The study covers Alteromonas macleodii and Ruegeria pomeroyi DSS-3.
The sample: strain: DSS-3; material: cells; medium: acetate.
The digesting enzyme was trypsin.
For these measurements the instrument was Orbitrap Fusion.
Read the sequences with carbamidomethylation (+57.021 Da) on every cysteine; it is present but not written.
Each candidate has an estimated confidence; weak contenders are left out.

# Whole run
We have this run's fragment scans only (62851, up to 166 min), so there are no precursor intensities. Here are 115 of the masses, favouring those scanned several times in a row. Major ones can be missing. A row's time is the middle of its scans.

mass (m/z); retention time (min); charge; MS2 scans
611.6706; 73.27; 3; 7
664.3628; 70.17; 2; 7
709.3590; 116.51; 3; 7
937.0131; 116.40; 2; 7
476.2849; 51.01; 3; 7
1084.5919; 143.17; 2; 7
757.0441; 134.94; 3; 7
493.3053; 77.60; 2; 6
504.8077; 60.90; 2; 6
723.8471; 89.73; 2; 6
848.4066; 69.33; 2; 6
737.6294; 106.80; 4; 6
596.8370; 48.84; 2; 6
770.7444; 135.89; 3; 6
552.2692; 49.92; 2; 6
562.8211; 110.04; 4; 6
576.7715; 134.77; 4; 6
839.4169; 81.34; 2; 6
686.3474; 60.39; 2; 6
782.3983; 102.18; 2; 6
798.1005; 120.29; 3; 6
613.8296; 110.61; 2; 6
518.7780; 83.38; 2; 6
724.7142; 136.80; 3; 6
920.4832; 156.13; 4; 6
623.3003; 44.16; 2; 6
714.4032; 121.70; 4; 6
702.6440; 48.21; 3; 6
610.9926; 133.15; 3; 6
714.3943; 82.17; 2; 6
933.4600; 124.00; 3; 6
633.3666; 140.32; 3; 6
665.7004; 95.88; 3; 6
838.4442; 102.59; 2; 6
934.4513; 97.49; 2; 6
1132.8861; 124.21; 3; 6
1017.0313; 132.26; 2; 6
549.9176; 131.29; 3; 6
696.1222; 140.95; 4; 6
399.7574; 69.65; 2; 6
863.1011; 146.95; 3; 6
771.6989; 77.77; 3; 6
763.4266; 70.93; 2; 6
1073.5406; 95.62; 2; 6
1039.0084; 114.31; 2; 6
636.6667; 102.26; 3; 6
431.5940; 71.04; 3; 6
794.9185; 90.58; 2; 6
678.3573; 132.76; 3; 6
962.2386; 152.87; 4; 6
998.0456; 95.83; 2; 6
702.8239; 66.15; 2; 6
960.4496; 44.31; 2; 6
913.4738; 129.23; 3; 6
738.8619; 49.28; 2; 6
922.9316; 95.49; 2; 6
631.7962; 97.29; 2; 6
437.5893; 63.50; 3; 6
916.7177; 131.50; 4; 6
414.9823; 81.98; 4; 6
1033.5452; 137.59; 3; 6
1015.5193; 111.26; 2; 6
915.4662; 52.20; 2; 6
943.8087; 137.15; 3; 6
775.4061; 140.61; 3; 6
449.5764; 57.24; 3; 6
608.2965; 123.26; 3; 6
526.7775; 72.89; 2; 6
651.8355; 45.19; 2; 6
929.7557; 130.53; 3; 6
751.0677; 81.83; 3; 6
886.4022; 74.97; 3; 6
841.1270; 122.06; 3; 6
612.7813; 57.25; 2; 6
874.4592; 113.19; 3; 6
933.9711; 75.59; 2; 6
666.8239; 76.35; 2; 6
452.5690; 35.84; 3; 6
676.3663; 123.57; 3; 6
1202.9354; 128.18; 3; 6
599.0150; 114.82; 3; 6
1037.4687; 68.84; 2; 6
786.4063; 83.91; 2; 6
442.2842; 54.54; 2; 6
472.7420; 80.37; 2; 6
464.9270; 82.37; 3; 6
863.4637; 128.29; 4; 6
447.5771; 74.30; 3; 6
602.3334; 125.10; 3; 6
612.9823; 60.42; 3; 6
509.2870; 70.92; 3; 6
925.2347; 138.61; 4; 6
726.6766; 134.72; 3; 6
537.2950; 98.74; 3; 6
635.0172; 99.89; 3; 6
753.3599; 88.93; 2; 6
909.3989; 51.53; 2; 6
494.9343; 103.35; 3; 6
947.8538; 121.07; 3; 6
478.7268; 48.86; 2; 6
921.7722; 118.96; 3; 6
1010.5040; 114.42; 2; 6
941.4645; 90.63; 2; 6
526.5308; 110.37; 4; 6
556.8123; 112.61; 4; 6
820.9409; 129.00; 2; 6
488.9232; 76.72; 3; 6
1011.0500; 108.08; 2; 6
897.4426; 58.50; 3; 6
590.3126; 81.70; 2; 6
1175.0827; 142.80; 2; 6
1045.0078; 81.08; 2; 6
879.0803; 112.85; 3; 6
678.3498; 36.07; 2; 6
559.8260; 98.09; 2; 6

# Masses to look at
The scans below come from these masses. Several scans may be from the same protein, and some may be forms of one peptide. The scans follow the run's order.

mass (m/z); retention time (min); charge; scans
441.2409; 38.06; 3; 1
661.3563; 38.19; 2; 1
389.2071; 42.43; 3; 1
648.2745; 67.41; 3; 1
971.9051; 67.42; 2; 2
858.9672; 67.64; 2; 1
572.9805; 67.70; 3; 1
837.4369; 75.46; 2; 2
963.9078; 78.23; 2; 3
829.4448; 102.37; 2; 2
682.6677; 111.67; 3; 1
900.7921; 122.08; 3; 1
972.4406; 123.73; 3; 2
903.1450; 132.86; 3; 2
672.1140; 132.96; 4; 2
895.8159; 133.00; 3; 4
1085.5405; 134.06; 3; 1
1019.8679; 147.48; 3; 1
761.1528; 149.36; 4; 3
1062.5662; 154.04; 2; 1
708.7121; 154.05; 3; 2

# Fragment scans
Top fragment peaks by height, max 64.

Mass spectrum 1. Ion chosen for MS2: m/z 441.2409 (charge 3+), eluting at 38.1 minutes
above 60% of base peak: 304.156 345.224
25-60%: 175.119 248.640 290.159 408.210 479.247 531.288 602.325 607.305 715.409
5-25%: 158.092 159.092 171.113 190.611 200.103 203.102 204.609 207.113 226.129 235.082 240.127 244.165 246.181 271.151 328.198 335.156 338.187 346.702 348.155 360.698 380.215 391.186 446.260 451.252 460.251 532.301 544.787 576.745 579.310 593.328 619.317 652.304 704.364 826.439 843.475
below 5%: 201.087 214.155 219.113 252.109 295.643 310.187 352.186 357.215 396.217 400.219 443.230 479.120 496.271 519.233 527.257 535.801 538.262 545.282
Likeliest peptide: RNHAQLAADGIR
Match probability: 99%
Not ruled out: none in contention
Protein: Coenzyme A biosynthesis bifunctional protein CoaBC (coaBC, Q5LWD4)
Interpreted peaks: 175.12 y1, 345.22 y3, 460.25 y4, 531.29 y5, 602.33 y6, 715.41 y7, 843.48 y8, 271.15 b2, 408.21 b3, 204.61 b3++, 479.25 b4, 240.13 b4++, 607.31 b5, 304.16 b5++, 360.70 b6++, 396.22 b7++, 158.09 y1-NH3, 328.20 y3-NH3, 826.44 y8-NH3, 391.19 b3-NH3, 295.64 b5-NH3++, 352.19 b6-NH3++, 380.22 a3, 451.25 a4, 579.31 a5, 171.11 int GI, 200.10 int AQ, 252.11 int NH

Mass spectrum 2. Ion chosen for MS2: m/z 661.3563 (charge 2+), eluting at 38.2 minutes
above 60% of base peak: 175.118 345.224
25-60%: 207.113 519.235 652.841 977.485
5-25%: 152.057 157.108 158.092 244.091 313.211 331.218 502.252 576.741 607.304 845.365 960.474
Same neutral mass as scan 1, in a different charge state and at about the same time. Shared peaks include that scan's b5, y1 and y3.
Likeliest peptide: RNHAQLAADGIR
Match probability: 90%
Not ruled out: none in contention
Protein: Coenzyme A biosynthesis bifunctional protein CoaBC (coaBC, Q5LWD4)
Interpreted peaks: 175.12 y1, 345.22 y3, 607.30 b5, 977.49 b9, 157.11 y1-H2O, 158.09 y1-NH3, 960.47 b9-NH3, 652.84 precursor-NH3++, 244.09 int ADG

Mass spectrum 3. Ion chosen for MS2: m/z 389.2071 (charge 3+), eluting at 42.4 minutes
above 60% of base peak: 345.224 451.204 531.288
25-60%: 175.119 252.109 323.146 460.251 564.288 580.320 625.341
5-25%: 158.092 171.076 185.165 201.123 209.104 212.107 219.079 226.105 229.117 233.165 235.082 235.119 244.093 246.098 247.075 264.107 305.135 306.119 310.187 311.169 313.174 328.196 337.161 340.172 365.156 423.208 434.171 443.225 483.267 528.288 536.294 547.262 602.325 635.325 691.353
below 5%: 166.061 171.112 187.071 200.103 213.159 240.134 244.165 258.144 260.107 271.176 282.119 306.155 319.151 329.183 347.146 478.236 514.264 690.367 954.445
Compared with scan 2, the neutral mass is about 156.10 Da lighter. Shared peaks include scan 2's y1 and y3. Moved by the same mass: that scan's b5 to 451.20 (b4 here).
Likeliest peptide: NHAQLAADGIR
Match probability: 99%
Not ruled out: none in contention
Protein: Coenzyme A biosynthesis bifunctional protein CoaBC (coaBC, Q5LWD4)
Interpreted peaks: 175.12 y1, 345.22 y3, 460.25 y4, 531.29 y5, 602.33 y6, 252.11 b2, 323.15 b3, 451.20 b4, 226.11 b4++, 564.29 b5, 635.33 b6, 158.09 y1-NH3, 271.18 y2-NH3, 328.20 y3-NH3, 443.23 y4-NH3, 514.26 y5-NH3, 235.08 b2-NH3, 305.14 b3-H2O, 306.12 b3-NH3, 547.26 b5-NH3, 423.21 a4, 536.29 a5, 171.11 int GI, 187.07 int AD, 200.10 int AQ, 209.10 int HA, 244.09 int ADG, 337.16 int HAQ

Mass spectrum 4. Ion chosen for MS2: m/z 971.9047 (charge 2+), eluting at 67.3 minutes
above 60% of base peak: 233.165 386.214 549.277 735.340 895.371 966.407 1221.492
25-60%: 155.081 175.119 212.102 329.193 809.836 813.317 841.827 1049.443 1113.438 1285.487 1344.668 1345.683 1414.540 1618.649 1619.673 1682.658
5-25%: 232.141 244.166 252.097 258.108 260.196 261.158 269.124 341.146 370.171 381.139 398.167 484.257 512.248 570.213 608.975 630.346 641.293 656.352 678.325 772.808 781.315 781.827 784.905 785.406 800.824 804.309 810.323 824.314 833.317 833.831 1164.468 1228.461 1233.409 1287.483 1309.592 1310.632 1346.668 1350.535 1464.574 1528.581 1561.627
Likeliest peptide: FIGPNEGDM[+15.9949]ACGEYGPGR
Match probability: 99%
Not ruled out: none in contention
Protein: Coenzyme A biosynthesis bifunctional protein CoaBC (coaBC, Q5LWD4)
Interpreted peaks: 175.12 y1, 232.14 y2, 329.19 y3, 386.21 y4, 549.28 y5, 678.33 y6, 735.34 y7, 895.37 y8, 966.41 y9, 1113.44 y10, 1228.46 y11, 1285.49 y12, 1414.54 y13, 1528.58 y14, 813.32 y15++, 1682.66 y16, 841.83 y16++, 261.16 b2, 1049.44 y10-CH4SO, 1164.47 y11-CH4SO, 1221.49 y12-CH4SO, 1350.54 y13-CH4SO, 1464.57 y14-CH4SO, 1561.63 y15-CH4SO, 781.32 y15-CH4SO++, 804.31 y15-H2O++, 1618.65 y16-CH4SO, 833.32 y16-NH3++, 512.25 b5-NH3, 641.29 b6-NH3, 233.17 a2, 155.08 int GP, 212.10 int PN, 269.12 int GPN, 341.15 int PNE, 398.17 int GPNE

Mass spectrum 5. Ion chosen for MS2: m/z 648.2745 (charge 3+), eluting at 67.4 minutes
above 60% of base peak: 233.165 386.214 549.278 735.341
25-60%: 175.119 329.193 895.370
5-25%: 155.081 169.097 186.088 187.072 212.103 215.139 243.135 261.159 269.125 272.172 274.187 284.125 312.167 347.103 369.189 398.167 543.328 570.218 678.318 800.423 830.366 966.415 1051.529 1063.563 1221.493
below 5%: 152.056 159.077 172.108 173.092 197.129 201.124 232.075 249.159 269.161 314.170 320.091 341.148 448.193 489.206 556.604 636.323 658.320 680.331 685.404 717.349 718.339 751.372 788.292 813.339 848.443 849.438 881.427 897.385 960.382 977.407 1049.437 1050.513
The same neutral mass as scan 4, at another charge and at about the same time. Recurring here: that scan's y1, y3, y4, y5, y6, y7, y8 and y9.
Likeliest peptide: FIGPNEGDM[+15.9949]ACGEYGPGR
Match probability: 99%
Not ruled out: none in contention
Protein: Coenzyme A biosynthesis bifunctional protein CoaBC (coaBC, Q5LWD4)
Interpreted peaks: 175.12 y1, 329.19 y3, 386.21 y4, 549.28 y5, 678.32 y6, 735.34 y7, 895.37 y8, 448.19 y8++, 966.42 y9, 261.16 b2, 658.32 b6, 830.37 b8, 977.41 b9, 312.17 y3-NH3, 369.19 y4-NH3, 1221.49 y12-CH4SO, 813.34 b8-NH3, 960.38 b9-NH3, 233.17 a2, 155.08 int GP, 159.08 int EG-CO, 187.07 int EG, 212.10 int PN, 232.08 int AC, 269.13 int GPN, 320.09 int GDM[+15.9949], 341.15 int PNE, 347.10 int CGE, 398.17 int GPNE

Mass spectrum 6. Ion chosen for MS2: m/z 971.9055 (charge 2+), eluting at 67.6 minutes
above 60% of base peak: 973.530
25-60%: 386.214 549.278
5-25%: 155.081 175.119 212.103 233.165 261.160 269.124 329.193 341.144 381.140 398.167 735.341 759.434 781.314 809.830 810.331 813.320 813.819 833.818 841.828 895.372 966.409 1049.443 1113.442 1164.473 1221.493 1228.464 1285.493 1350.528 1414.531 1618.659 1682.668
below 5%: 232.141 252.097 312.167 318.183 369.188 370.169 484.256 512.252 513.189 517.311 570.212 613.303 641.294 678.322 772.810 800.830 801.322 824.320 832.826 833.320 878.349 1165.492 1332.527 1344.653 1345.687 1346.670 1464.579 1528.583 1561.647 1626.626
The same precursor as scan 4 and at about the same time. The peaks in common include that scan's y10, y11, y12, y13, y14, y15++, y16 and y16++.
Likeliest peptide: FIGPNEGDM[+15.9949]ACGEYGPGR
Match probability: 99%
Not ruled out: none in contention
Protein: Coenzyme A biosynthesis bifunctional protein CoaBC (coaBC, Q5LWD4)
Interpreted peaks: 175.12 y1, 232.14 y2, 329.19 y3, 386.21 y4, 549.28 y5, 678.32 y6, 735.34 y7, 895.37 y8, 966.41 y9, 1113.44 y10, 1228.46 y11, 1285.49 y12, 1414.53 y13, 1528.58 y14, 813.32 y15++, 1682.67 y16, 841.83 y16++, 261.16 b2, 318.18 b3, 312.17 y3-NH3, 369.19 y4-NH3, 878.35 y8-NH3, 1049.44 y10-CH4SO, 1164.47 y11-CH4SO, 1221.49 y12-CH4SO, 1350.53 y13-CH4SO, 1464.58 y14-CH4SO, 781.31 y15-CH4SO++, 1618.66 y16-CH4SO, 809.83 y16-CH4SO++, 832.83 y16-H2O++, 833.32 y16-NH3++, 512.25 b5-NH3, 641.29 b6-NH3, 233.17 a2, 155.08 int GP, 212.10 int PN, 269.12 int GPN, 341.14 int PNE, 398.17 int GPNE, 810.33 y16-CH4SO++ M+1, 813.82 y15++ M+1, 833.82 y16-NH3++ M+1

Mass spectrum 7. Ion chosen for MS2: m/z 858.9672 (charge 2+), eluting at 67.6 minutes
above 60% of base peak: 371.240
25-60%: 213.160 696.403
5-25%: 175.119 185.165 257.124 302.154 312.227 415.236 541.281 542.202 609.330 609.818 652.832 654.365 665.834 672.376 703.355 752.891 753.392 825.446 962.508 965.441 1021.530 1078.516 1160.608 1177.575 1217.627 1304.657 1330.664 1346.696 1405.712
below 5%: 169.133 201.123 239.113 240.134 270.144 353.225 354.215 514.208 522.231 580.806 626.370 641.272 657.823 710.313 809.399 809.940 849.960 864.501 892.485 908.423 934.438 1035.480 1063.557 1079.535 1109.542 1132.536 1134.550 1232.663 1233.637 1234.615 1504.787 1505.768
Likeliest peptide: VLVTSGPTHEPIDPVR
Match probability: 99%
Not ruled out: none in contention
Protein: Coenzyme A biosynthesis bifunctional protein CoaBC (coaBC, Q5LWD4)
Interpreted peaks: 175.12 y1, 371.24 y3, 696.40 y6, 825.45 y7, 962.51 y8, 1063.56 y9, 1160.61 y10, 580.81 y10++, 1217.63 y11, 1304.66 y12, 652.83 y12++, 1405.71 y13, 703.36 y13++, 1504.79 y14, 752.89 y14++, 213.16 b2, 312.23 b3, 892.49 b9, 1021.53 b10, 1346.70 b13, 354.22 y3-NH3, 185.17 a2, 849.96 precursor-H2O++, 201.12 int VT, 239.11 int TH, 753.39 y14++ M+1

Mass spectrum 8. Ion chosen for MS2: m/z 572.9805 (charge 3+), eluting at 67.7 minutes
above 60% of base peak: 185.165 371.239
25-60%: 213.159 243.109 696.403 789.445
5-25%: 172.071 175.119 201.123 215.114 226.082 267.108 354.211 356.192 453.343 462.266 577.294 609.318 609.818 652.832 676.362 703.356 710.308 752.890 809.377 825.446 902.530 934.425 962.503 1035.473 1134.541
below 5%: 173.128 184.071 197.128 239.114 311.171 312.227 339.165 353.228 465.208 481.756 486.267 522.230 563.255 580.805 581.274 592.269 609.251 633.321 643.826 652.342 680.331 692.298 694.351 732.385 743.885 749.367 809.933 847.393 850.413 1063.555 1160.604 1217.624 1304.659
Same neutral mass as scan 7, at another charge and at about the same time. The peaks in common include that scan's y9, y10, y10++, y11, y12, y12++, y13++ and y14++.
Likeliest peptide: VLVTSGPTHEPIDPVR
Match probability: 99%
Not ruled out: none in contention
Protein: Coenzyme A biosynthesis bifunctional protein CoaBC (coaBC, Q5LWD4)
Interpreted peaks: 175.12 y1, 371.24 y3, 486.27 y4, 696.40 y6, 825.45 y7, 962.50 y8, 481.76 y8++, 1063.56 y9, 1160.60 y10, 580.81 y10++, 1217.62 y11, 609.32 y11++, 1304.66 y12, 652.83 y12++, 703.36 y13++, 752.89 y14++, 213.16 b2, 312.23 b3, 353.23 y3-H2O, 354.21 y3-NH3, 643.83 y12-H2O++, 694.35 y13-H2O++, 743.89 y14-H2O++, 185.17 a2, 173.13 int VT-CO, 197.13 int PV, 201.12 int VT, 239.11 int TH, 267.11 int HE, 465.21 int PTHE, 609.82 y11++ M+1

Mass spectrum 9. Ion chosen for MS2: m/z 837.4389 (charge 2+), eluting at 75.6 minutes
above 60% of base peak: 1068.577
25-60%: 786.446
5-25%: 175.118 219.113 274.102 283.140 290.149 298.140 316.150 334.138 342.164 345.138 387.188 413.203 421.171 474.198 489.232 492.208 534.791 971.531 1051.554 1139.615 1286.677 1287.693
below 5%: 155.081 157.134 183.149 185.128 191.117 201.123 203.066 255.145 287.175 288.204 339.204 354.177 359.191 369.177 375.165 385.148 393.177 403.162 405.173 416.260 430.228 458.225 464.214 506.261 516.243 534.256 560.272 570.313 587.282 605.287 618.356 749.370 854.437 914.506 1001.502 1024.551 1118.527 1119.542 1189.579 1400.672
Likeliest peptide: LSDAFAPGQPATTGAIR picked at isotope +1
Match probability: 90%
Not ruled out: none in contention
Protein: Outer membrane protein, OMP85 family (SPO0868, Q5LV34)
Interpreted peaks: 175.12 y1, 288.20 y2, 416.26 y4, 618.36 y6, 786.45 y8, 914.51 y9, 971.53 y10, 1068.58 y11, 534.79 y11++, 1139.62 y12, 570.31 y12++, 1286.68 y13, 201.12 b2, 316.15 b3, 387.19 b4, 534.26 b5, 605.29 b6, 1051.55 y11-NH3, 298.14 b3-H2O, 369.18 b4-H2O, 516.24 b5-H2O, 587.28 b6-H2O, 359.19 a4, 506.26 a5, 155.08 int PG, 157.13 int AI-CO, 185.13 int AI, 191.12 int AF-CO, 203.07 int SD, 219.11 int AF, 274.10 int SDA, 283.14 int PGQ, 290.15 int AFA, 334.14 int DAF, 354.18 int APGQ, 405.17 int DAFA, 421.17 int SDAF

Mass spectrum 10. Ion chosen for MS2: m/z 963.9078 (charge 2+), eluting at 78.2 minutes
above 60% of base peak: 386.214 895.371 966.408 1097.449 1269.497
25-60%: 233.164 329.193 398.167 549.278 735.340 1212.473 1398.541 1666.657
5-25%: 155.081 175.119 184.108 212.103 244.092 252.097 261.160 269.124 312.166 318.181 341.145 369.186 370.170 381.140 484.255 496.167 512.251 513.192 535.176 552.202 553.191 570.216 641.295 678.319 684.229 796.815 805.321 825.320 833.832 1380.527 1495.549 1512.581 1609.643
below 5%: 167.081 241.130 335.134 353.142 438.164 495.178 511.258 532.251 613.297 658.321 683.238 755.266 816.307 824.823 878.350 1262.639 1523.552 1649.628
Compared with scan 4, this peptide measures about 15.99 Da lighter. Recurring here: that scan's y1, y3, y4, y5, y6, y7, y8 and y9. Moved by the same mass: scan 4's y10 to 1097.45, y11 to 1212.47, y12 to 1269.50, y13 to 1398.54, y14 to 1512.58.
Likeliest peptide: FIGPNEGDMACGEYGPGR
Match probability: 99%
Not ruled out: none in contention
Protein: Coenzyme A biosynthesis bifunctional protein CoaBC (coaBC, Q5LWD4)
Interpreted peaks: 175.12 y1, 329.19 y3, 386.21 y4, 549.28 y5, 678.32 y6, 735.34 y7, 895.37 y8, 966.41 y9, 1097.45 y10, 1212.47 y11, 1269.50 y12, 1398.54 y13, 1512.58 y14, 1609.64 y15, 805.32 y15++, 1666.66 y16, 833.83 y16++, 261.16 b2, 318.18 b3, 658.32 b6, 312.17 y3-NH3, 369.19 y4-NH3, 532.25 y5-NH3, 878.35 y8-NH3, 1380.53 y13-H2O, 1495.55 y14-NH3, 796.82 y15-NH3++, 1649.63 y16-NH3, 824.82 y16-H2O++, 825.32 y16-NH3++, 512.25 b5-NH3, 641.30 b6-NH3, 233.16 a2, 155.08 int GP, 184.11 int PN-CO, 212.10 int PN, 244.09 int NE, 269.12 int GPN, 341.15 int PNE, 398.17 int GPNE, 513.19 int PNEGD

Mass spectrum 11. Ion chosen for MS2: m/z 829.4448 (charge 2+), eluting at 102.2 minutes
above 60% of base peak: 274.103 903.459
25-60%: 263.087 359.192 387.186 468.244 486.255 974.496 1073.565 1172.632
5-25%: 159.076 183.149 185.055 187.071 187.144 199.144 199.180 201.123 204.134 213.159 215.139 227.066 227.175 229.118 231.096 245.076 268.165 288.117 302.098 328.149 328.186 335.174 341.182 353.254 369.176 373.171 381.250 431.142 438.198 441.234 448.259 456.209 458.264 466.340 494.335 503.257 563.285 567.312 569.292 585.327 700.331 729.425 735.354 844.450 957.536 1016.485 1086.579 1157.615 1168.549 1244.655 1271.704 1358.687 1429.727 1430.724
Likeliest peptide: SADLVVVAPATADLMGK
Match probability: 99%
Not ruled out: none in contention
Protein: Coenzyme A biosynthesis bifunctional protein CoaBC (coaBC, Q5LWD4)
Interpreted peaks: 204.13 y2, 335.17 y3, 448.26 y4, 563.29 y5, 903.46 y9, 974.50 y10, 1073.57 y11, 1172.63 y12, 1271.70 y13, 159.08 b2, 274.10 b3, 387.19 b4, 486.26 b5, 585.33 b6, 369.18 b4-H2O, 468.24 b5-H2O, 567.31 b6-H2O, 359.19 a4, 187.07 int AD, 199.14 int VV, 201.12 int DL-CO, 213.16 int LV, 229.12 int DL, 268.17 int VAP, 288.12 int TAD, 328.19 int DLV, 341.18 int APAT, 456.21 int PATAD, 569.29 int PATADL

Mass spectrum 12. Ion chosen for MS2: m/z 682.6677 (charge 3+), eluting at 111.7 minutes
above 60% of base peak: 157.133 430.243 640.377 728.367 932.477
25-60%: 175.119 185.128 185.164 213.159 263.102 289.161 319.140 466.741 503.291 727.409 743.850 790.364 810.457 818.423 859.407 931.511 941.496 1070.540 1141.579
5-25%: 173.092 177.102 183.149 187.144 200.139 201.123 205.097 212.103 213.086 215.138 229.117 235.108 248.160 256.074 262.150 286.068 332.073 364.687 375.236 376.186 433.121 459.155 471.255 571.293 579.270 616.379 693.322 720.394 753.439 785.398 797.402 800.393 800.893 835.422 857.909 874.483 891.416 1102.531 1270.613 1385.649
Likeliest peptide: ALFDLTDEAEMGHIQLSR
Match probability: 99%
Not ruled out: none in contention
Protein: Coenzyme A biosynthesis bifunctional protein CoaBC (coaBC, Q5LWD4)
Interpreted peaks: 175.12 y1, 262.15 y2, 375.24 y3, 503.29 y4, 616.38 y5, 753.44 y6, 810.46 y7, 941.50 y8, 471.26 y8++, 1070.54 y9, 1141.58 y10, 571.29 y10++, 1270.61 y11, 1385.65 y12, 693.32 y12++, 743.85 y13++, 800.39 y14++, 857.91 y15++, 185.13 b2, 157.13 a2, 376.19 int LFD, 800.89 y14++ M+1
Probable co-eluting peptide: VLIAGLATETNSFSPIPTGR (3+), giving 213.16 b2, 430.24 y4, 640.38 y6, 727.41 y7, 874.48 y8

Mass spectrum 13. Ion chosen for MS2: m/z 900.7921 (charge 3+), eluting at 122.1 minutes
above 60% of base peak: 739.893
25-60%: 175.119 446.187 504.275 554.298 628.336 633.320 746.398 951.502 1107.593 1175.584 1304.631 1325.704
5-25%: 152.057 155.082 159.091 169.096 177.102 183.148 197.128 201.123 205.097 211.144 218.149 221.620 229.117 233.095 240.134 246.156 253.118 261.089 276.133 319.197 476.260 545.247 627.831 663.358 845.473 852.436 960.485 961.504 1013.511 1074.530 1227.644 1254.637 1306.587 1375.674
Likeliest peptide: MEAGRPPLVVGFAAETNDVIENATAK
Match probability: 99%
Not ruled out: none in contention
Protein: Coenzyme A biosynthesis bifunctional protein CoaBC (coaBC, Q5LWD4)
Interpreted peaks: 218.15 y2, 319.20 y3, 504.28 y5, 633.32 y6, 746.40 y7, 845.47 y8, 960.49 y9, 1074.53 y10, 1175.58 y11, 1304.63 y12, 1375.67 y13, 261.09 b2, 545.25 b5, 852.44 b8, 951.50 b9, 476.26 b9++, 1107.59 b11, 554.30 b11++, 627.83 b12++, 1325.70 b13, 663.36 b13++, 201.12 y2-NH3, 233.10 a2, 177.10 int GF-CO, 183.15 int PL-CO, 205.10 int GF, 211.14 int PL, 276.13 int GFA

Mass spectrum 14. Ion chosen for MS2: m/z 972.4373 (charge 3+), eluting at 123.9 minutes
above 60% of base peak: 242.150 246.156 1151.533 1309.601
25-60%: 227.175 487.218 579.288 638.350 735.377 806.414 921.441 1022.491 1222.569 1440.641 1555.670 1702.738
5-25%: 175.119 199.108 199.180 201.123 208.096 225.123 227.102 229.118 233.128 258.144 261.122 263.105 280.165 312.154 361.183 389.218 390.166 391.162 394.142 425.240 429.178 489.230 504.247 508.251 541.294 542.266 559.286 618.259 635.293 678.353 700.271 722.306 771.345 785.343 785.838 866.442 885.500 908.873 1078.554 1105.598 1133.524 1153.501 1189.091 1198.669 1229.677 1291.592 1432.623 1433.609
Likeliest peptide: no confident match
Some peaks fit a peptide that may have been co-isolated: LQFDMSAETDAGVAFDAR (2+), giving 175.12 y1, 242.15 b2, 246.16 y2, 361.18 y3, 389.22 b3, 504.25 b4, 508.25 y4, 579.29 y5, 678.35 y6, 735.38 y7, 806.41 y8, 921.44 y9, 1022.49 y10, 1151.53 y11, 1222.57 y12, 1309.60 y13, 1440.64 y14, 1555.67 y15, 1702.74 y16

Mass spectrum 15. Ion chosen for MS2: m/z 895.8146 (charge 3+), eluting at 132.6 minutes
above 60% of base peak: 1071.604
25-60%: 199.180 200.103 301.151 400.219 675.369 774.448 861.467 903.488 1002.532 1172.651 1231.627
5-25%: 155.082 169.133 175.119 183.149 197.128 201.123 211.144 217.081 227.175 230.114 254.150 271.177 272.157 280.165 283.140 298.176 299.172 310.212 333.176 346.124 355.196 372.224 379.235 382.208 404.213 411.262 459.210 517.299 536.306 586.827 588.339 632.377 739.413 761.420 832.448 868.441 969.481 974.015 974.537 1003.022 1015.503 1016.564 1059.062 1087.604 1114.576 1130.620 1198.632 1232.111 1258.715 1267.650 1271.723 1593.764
Likeliest peptide: GAAVTPVLTGAAEEFVTPLSVSALAGEK
Match probability: 99%
Not ruled out: none in contention
Protein: Coenzyme A biosynthesis bifunctional protein CoaBC (coaBC, Q5LWD4)
Interpreted peaks: 333.18 y3, 404.21 y4, 517.30 y5, 588.34 y6, 675.37 y7, 861.47 y9, 1071.60 y11, 536.31 y11++, 1172.65 y12, 586.83 y12++, 1271.72 y13, 200.10 b3, 299.17 b4, 400.22 b5, 1267.65 b14, 382.21 b5-H2O, 271.18 a4, 372.22 a5, 169.13 int PV-CO, 183.15 int PL-CO, 197.13 int PV, 201.12 int VT, 211.14 int PL, 230.11 int TGA, 280.17 int VTP-H2O, 298.18 int VTP, 301.15 int TGAA, 310.21 int PVL, 411.26 int TPVL
Probable co-eluting peptide: LITDELGPLADEYKQVEPLFIER (3+), giving 175.12 y1, 227.18 b2, 774.45 y6, 903.49 y7, 1130.62 y9, 1258.72 y10

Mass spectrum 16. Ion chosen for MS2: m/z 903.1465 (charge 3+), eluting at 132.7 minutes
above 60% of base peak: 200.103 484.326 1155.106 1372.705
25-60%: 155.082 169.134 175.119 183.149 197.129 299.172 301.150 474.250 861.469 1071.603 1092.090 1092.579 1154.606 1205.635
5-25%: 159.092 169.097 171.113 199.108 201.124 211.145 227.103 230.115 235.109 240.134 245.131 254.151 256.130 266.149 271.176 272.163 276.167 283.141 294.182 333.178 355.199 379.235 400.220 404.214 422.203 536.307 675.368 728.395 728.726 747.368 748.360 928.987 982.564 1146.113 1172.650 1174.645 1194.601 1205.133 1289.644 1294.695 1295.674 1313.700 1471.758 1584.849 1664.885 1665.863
Likeliest peptide: GAAVTPVLTGAAEEFVTPLSVSALAGEK + a sodium ion in place of a proton (+21.982 Da) (site open)
Match probability: 40%
Not ruled out: other (60%)
Protein: Coenzyme A biosynthesis bifunctional protein CoaBC (coaBC, Q5LWD4), if the peptide is right
Interpreted peaks: 333.18 y3, 404.21 y4, 675.37 y7, 861.47 y9, 1071.60 y11, 536.31 y11++, 1172.65 y12, 1154.61 y23++, 1205.13 y24++, 200.10 b3, 299.17 b4, 400.22 b5, 1289.64 b14, 271.18 a4, 230.12 int TGA, 254.15 int AVT-H2O, 272.16 int AVT, 301.15 int TGAA, 1155.11 y23++ M+1, 1205.64 y24++ M+1

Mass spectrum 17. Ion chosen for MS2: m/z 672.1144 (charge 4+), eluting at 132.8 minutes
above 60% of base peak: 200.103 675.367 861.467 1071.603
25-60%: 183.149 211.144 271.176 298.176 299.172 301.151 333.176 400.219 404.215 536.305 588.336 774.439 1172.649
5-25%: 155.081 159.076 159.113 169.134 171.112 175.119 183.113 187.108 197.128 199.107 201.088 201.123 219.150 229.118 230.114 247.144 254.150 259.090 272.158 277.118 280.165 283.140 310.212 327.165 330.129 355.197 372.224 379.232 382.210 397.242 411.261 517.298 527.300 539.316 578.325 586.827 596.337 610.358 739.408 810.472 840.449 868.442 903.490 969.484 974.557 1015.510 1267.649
Same neutral mass as scan 15, at another charge and at about the same time. Shared peaks include that scan's y5, y6, y7, y9, y11, y11++, y12 and y12++.
Likeliest peptide: GAAVTPVLTGAAEEFVTPLSVSALAGEK
Match probability: 99%
Not ruled out: none in contention
Protein: Coenzyme A biosynthesis bifunctional protein CoaBC (coaBC, Q5LWD4)
Interpreted peaks: 333.18 y3, 404.22 y4, 517.30 y5, 588.34 y6, 675.37 y7, 774.44 y8, 861.47 y9, 974.56 y10, 1071.60 y11, 536.31 y11++, 1172.65 y12, 586.83 y12++, 200.10 b3, 299.17 b4, 400.22 b5, 596.34 b7, 810.47 b9, 1267.65 b14, 527.30 y11-H2O++, 382.21 b5-H2O, 578.33 b7-H2O, 271.18 a4, 372.22 a5, 159.08 int TG, 159.11 int SV-CO, 169.13 int PV-CO, 171.11 int AV, 183.11 int VT-H2O, 183.15 int PL-CO, 187.11 int SV, 197.13 int PV, 199.11 int TP, 201.09 int AE, 201.12 int VT, 211.14 int PL, 219.15 int FV-CO, 230.11 int TGA, 247.14 int FV, 254.15 int AVT-H2O, 259.09 int EE, 272.16 int AVT, 277.12 int EF, 280.17 int VTP-H2O, 298.18 int VTP, 301.15 int TGAA, 310.21 int PVL, 330.13 int AEE, 397.24 int VTPV, 411.26 int TPVL, 539.32 int PVLTGA

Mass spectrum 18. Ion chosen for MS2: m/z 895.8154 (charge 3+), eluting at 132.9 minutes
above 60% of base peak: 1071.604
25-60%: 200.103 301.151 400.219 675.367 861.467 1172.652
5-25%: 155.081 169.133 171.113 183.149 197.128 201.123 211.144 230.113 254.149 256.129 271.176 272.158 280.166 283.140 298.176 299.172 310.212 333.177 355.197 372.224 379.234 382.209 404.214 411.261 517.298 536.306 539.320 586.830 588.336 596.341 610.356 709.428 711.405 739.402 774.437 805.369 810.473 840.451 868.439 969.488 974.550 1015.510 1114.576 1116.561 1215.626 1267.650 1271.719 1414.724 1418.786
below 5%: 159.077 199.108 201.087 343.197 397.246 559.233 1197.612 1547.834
The same precursor as scan 15 and at about the same time. The peaks in common include that scan's y6, y7, y9, y11, y11++, y12, y12++ and y13.
Likeliest peptide: GAAVTPVLTGAAEEFVTPLSVSALAGEK
Match probability: 99%
Not ruled out: none in contention
Protein: Coenzyme A biosynthesis bifunctional protein CoaBC (coaBC, Q5LWD4)
Interpreted peaks: 333.18 y3, 404.21 y4, 517.30 y5, 588.34 y6, 675.37 y7, 774.44 y8, 861.47 y9, 974.55 y10, 1071.60 y11, 536.31 y11++, 1172.65 y12, 586.83 y12++, 1271.72 y13, 1418.79 y14, 1547.83 y15, 200.10 b3, 299.17 b4, 400.22 b5, 596.34 b7, 709.43 b8, 810.47 b9, 1267.65 b14, 1414.72 b15, 382.21 b5-H2O, 271.18 a4, 372.22 a5, 159.08 int TG, 169.13 int PV-CO, 171.11 int AV, 183.15 int PL-CO, 197.13 int PV, 199.11 int TP, 201.09 int AE, 201.12 int VT, 211.14 int PL, 230.11 int TGA, 254.15 int AVT-H2O, 272.16 int AVT, 280.17 int VTP-H2O, 298.18 int VTP, 301.15 int TGAA, 310.21 int PVL, 343.20 int AAVT, 397.25 int VTPV, 411.26 int TPVL, 539.32 int PVLTGA

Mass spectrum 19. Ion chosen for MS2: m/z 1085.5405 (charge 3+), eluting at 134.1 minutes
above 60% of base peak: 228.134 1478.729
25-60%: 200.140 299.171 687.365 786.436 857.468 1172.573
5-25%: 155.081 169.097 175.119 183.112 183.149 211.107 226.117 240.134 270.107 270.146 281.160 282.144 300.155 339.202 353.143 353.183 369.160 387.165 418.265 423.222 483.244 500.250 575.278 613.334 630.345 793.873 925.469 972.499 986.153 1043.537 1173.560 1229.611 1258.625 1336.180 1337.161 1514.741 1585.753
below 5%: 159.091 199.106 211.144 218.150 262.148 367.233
Likeliest peptide: NLAPGMTLLGELERESGDISGAADAVGPDTVAK
Match probability: 90%
Not ruled out: none in contention
Protein: Feruloyl-CoA synthetase (fcs, Q5LM68)
Interpreted peaks: 218.15 y2, 418.27 y4, 630.35 y6, 687.37 y7, 786.44 y8, 857.47 y9, 972.50 y10, 1043.54 y11, 1258.63 y14, 1172.57 y24++, 1336.18 y27++, 1478.73 y30++, 986.15 y30+++, 228.13 b2, 299.17 b3, 211.11 b2-NH3, 281.16 b3-H2O, 282.14 b3-NH3, 200.14 a2, 155.08 int PG, 169.10 int AP, 226.12 int APG, 270.11 int GPD, 300.16 int LGE, 339.20 int LAPG, 500.25 int PGMTL, 613.33 int PGMTLL

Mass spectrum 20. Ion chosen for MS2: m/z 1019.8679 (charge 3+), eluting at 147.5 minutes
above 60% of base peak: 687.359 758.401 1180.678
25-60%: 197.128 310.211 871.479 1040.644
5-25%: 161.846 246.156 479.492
Likeliest peptide: MAAGLANDLASTLLM[+15.9949]ATDTPVLIAPAMNVR
Match probability: 35%
Not ruled out: M[+15.9949]AAGLANDLASTLLMATDTPVLIAPAMNVR (25%); other (40%)
Positional isomers that this scan does not fully resolve.
Protein: Coenzyme A biosynthesis bifunctional protein CoaBC (coaBC, Q5LWD4), if the peptide is right
Interpreted peaks, taking the likeliest candidate: 687.36 y6, 758.40 y7, 871.48 y8, 1180.68 y11, 197.13 int PV, 310.21 int PVL

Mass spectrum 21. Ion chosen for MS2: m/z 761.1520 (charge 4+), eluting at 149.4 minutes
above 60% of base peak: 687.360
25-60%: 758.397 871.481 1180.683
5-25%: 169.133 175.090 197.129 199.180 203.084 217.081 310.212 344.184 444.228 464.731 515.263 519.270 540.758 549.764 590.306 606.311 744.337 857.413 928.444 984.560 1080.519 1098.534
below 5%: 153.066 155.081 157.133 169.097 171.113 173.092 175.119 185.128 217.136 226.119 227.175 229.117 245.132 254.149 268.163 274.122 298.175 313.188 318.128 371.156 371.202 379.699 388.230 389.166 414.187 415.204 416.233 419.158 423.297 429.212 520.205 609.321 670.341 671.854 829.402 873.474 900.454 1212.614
Likeliest peptide: MAAGLANDLASTLLMATDTPVLIAPAMNVR
Match probability: 99%
Not ruled out: none in contention
Protein: Coenzyme A biosynthesis bifunctional protein CoaBC (coaBC, Q5LWD4)
Interpreted peaks: 175.12 y1, 388.23 y3, 519.27 y4, 590.31 y5, 687.36 y6, 344.18 y6++, 758.40 y7, 379.70 y7++, 871.48 y8, 984.56 y9, 1180.68 y11, 203.08 b2, 274.12 b3, 444.23 b5, 515.26 b6, 744.34 b8, 857.41 b9, 371.20 y3-NH3, 1098.53 b12-H2O, 175.09 a2, 416.23 a5, 155.08 int AT-H2O, 157.13 int LA-CO, 169.10 int AP, 169.13 int PV-CO, 171.11 int GL, 173.09 int AT, 185.13 int LA, 197.13 int PV, 199.18 int LL-CO, 217.08 int TD, 217.14 int LM-CO, 227.18 int LL, 229.12 int DL, 245.13 int LM, 298.18 int TPV, 310.21 int PVL, 313.19 int AAGL, 318.13 int TDT, 389.17 int ATDT, 419.16 int MATD, 423.30 int PVLI

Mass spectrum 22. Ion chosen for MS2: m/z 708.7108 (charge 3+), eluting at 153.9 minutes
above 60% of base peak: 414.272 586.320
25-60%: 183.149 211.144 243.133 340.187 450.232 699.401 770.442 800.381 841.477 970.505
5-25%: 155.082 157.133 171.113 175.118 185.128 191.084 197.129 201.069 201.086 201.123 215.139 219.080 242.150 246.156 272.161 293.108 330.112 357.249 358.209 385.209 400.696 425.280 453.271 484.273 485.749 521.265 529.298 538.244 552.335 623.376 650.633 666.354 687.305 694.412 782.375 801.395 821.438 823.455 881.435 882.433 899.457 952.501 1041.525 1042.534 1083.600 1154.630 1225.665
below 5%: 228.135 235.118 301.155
Likeliest peptide: MSEPLEIVAAIEAALGDGPLK
Match probability: 99%
Not ruled out: none in contention
Protein: Coenzyme A biosynthesis bifunctional protein CoaBC (coaBC, Q5LWD4)
Interpreted peaks: 357.25 y3, 414.27 y4, 529.30 y5, 586.32 y6, 699.40 y7, 770.44 y8, 841.48 y9, 1083.60 y11, 1225.67 y13, 219.08 b2, 687.31 b6, 800.38 b7, 899.46 b8, 970.51 b9, 1041.53 b10, 1154.63 b11, 823.46 y9-H2O, 952.50 y10-H2O, 201.07 b2-H2O, 330.11 b3-H2O, 782.38 b7-H2O, 881.44 b8-H2O, 191.08 a2, 155.08 int GP, 157.13 int AI-CO, 171.11 int VA, 183.15 int PL-CO, 185.13 int AI, 201.09 int EA, 211.14 int PL, 215.14 int LE-CO, 242.15 int VAA, 243.13 int LE, 340.19 int EPL, 385.21 int AAIE, 453.27 int PLEI, 552.34 int PLEIV, 623.38 int PLEIVA, 882.43 b8-H2O M+1

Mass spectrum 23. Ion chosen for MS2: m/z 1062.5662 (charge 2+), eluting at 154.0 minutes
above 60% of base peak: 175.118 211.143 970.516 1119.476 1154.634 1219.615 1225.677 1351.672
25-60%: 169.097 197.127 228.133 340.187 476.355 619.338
Likeliest peptide: MSEPLEIVAAIEAALGDGPLK
Match probability: 60%
Not ruled out: other (40%)
Protein: Coenzyme A biosynthesis bifunctional protein CoaBC (coaBC, Q5LWD4), if the peptide is right
Interpreted peaks: 970.52 y10, 1225.68 y13, 1154.63 b11, 340.19 int EPL

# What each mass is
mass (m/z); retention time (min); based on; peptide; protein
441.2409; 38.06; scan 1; RNHAQLAADGIR; coaBC
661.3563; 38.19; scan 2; RNHAQLAADGIR; coaBC
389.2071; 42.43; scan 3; NHAQLAADGIR; coaBC
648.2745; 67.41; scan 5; FIGPNEGDM[+15.9949]ACGEYGPGR; coaBC
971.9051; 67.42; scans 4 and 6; FIGPNEGDM[+15.9949]ACGEYGPGR; coaBC
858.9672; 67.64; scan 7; VLVTSGPTHEPIDPVR; coaBC
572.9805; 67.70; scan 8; VLVTSGPTHEPIDPVR; coaBC
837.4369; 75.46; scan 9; LSDAFAPGQPATTGAIR picked at isotope +1; Outer membrane protein, OMP85 family (Q5LV34)
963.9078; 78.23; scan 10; FIGPNEGDMACGEYGPGR; coaBC
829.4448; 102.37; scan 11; SADLVVVAPATADLMGK; coaBC
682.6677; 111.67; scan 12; ALFDLTDEAEMGHIQLSR; coaBC
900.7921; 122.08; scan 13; MEAGRPPLVVGFAAETNDVIENATAK; coaBC
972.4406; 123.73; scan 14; no label; -
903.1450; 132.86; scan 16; GAAVTPVLTGAAEEFVTPLSVSALAGEK + a sodium ion in place of a proton (+21.982 Da) (site open) (only a guess); coaBC, if the peptide is right
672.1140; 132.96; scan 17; GAAVTPVLTGAAEEFVTPLSVSALAGEK; coaBC
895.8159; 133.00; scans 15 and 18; GAAVTPVLTGAAEEFVTPLSVSALAGEK; coaBC
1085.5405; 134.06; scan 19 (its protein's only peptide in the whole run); NLAPGMTLLGELERESGDISGAADAVGPDTVAK; fcs (rests on one peptide)
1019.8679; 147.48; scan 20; MAAGLANDLASTLLM[+15.9949]ATDTPVLIAPAMNVR (only a guess); coaBC, if the peptide is right
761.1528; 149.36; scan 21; MAAGLANDLASTLLMATDTPVLIAPAMNVR; coaBC
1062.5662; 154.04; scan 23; MSEPLEIVAAIEAALGDGPLK (uncertain); coaBC, if the peptide is right
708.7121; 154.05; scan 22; MSEPLEIVAAIEAALGDGPLK; coaBC

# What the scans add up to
- Scans 1, 2, 3, 4, 5, 6, 7, 8, 10, 11, 12, 13, 15, 17, 18, 21 and 22: 10 peptides of Coenzyme A biosynthesis bifunctional protein CoaBC (coaBC, Q5LWD4). These scans cover residues 31-58, 62-126, 135-185, 189-204 and 312-337 of its 398 residues. Scans 16, 20 and 23 may belong here too.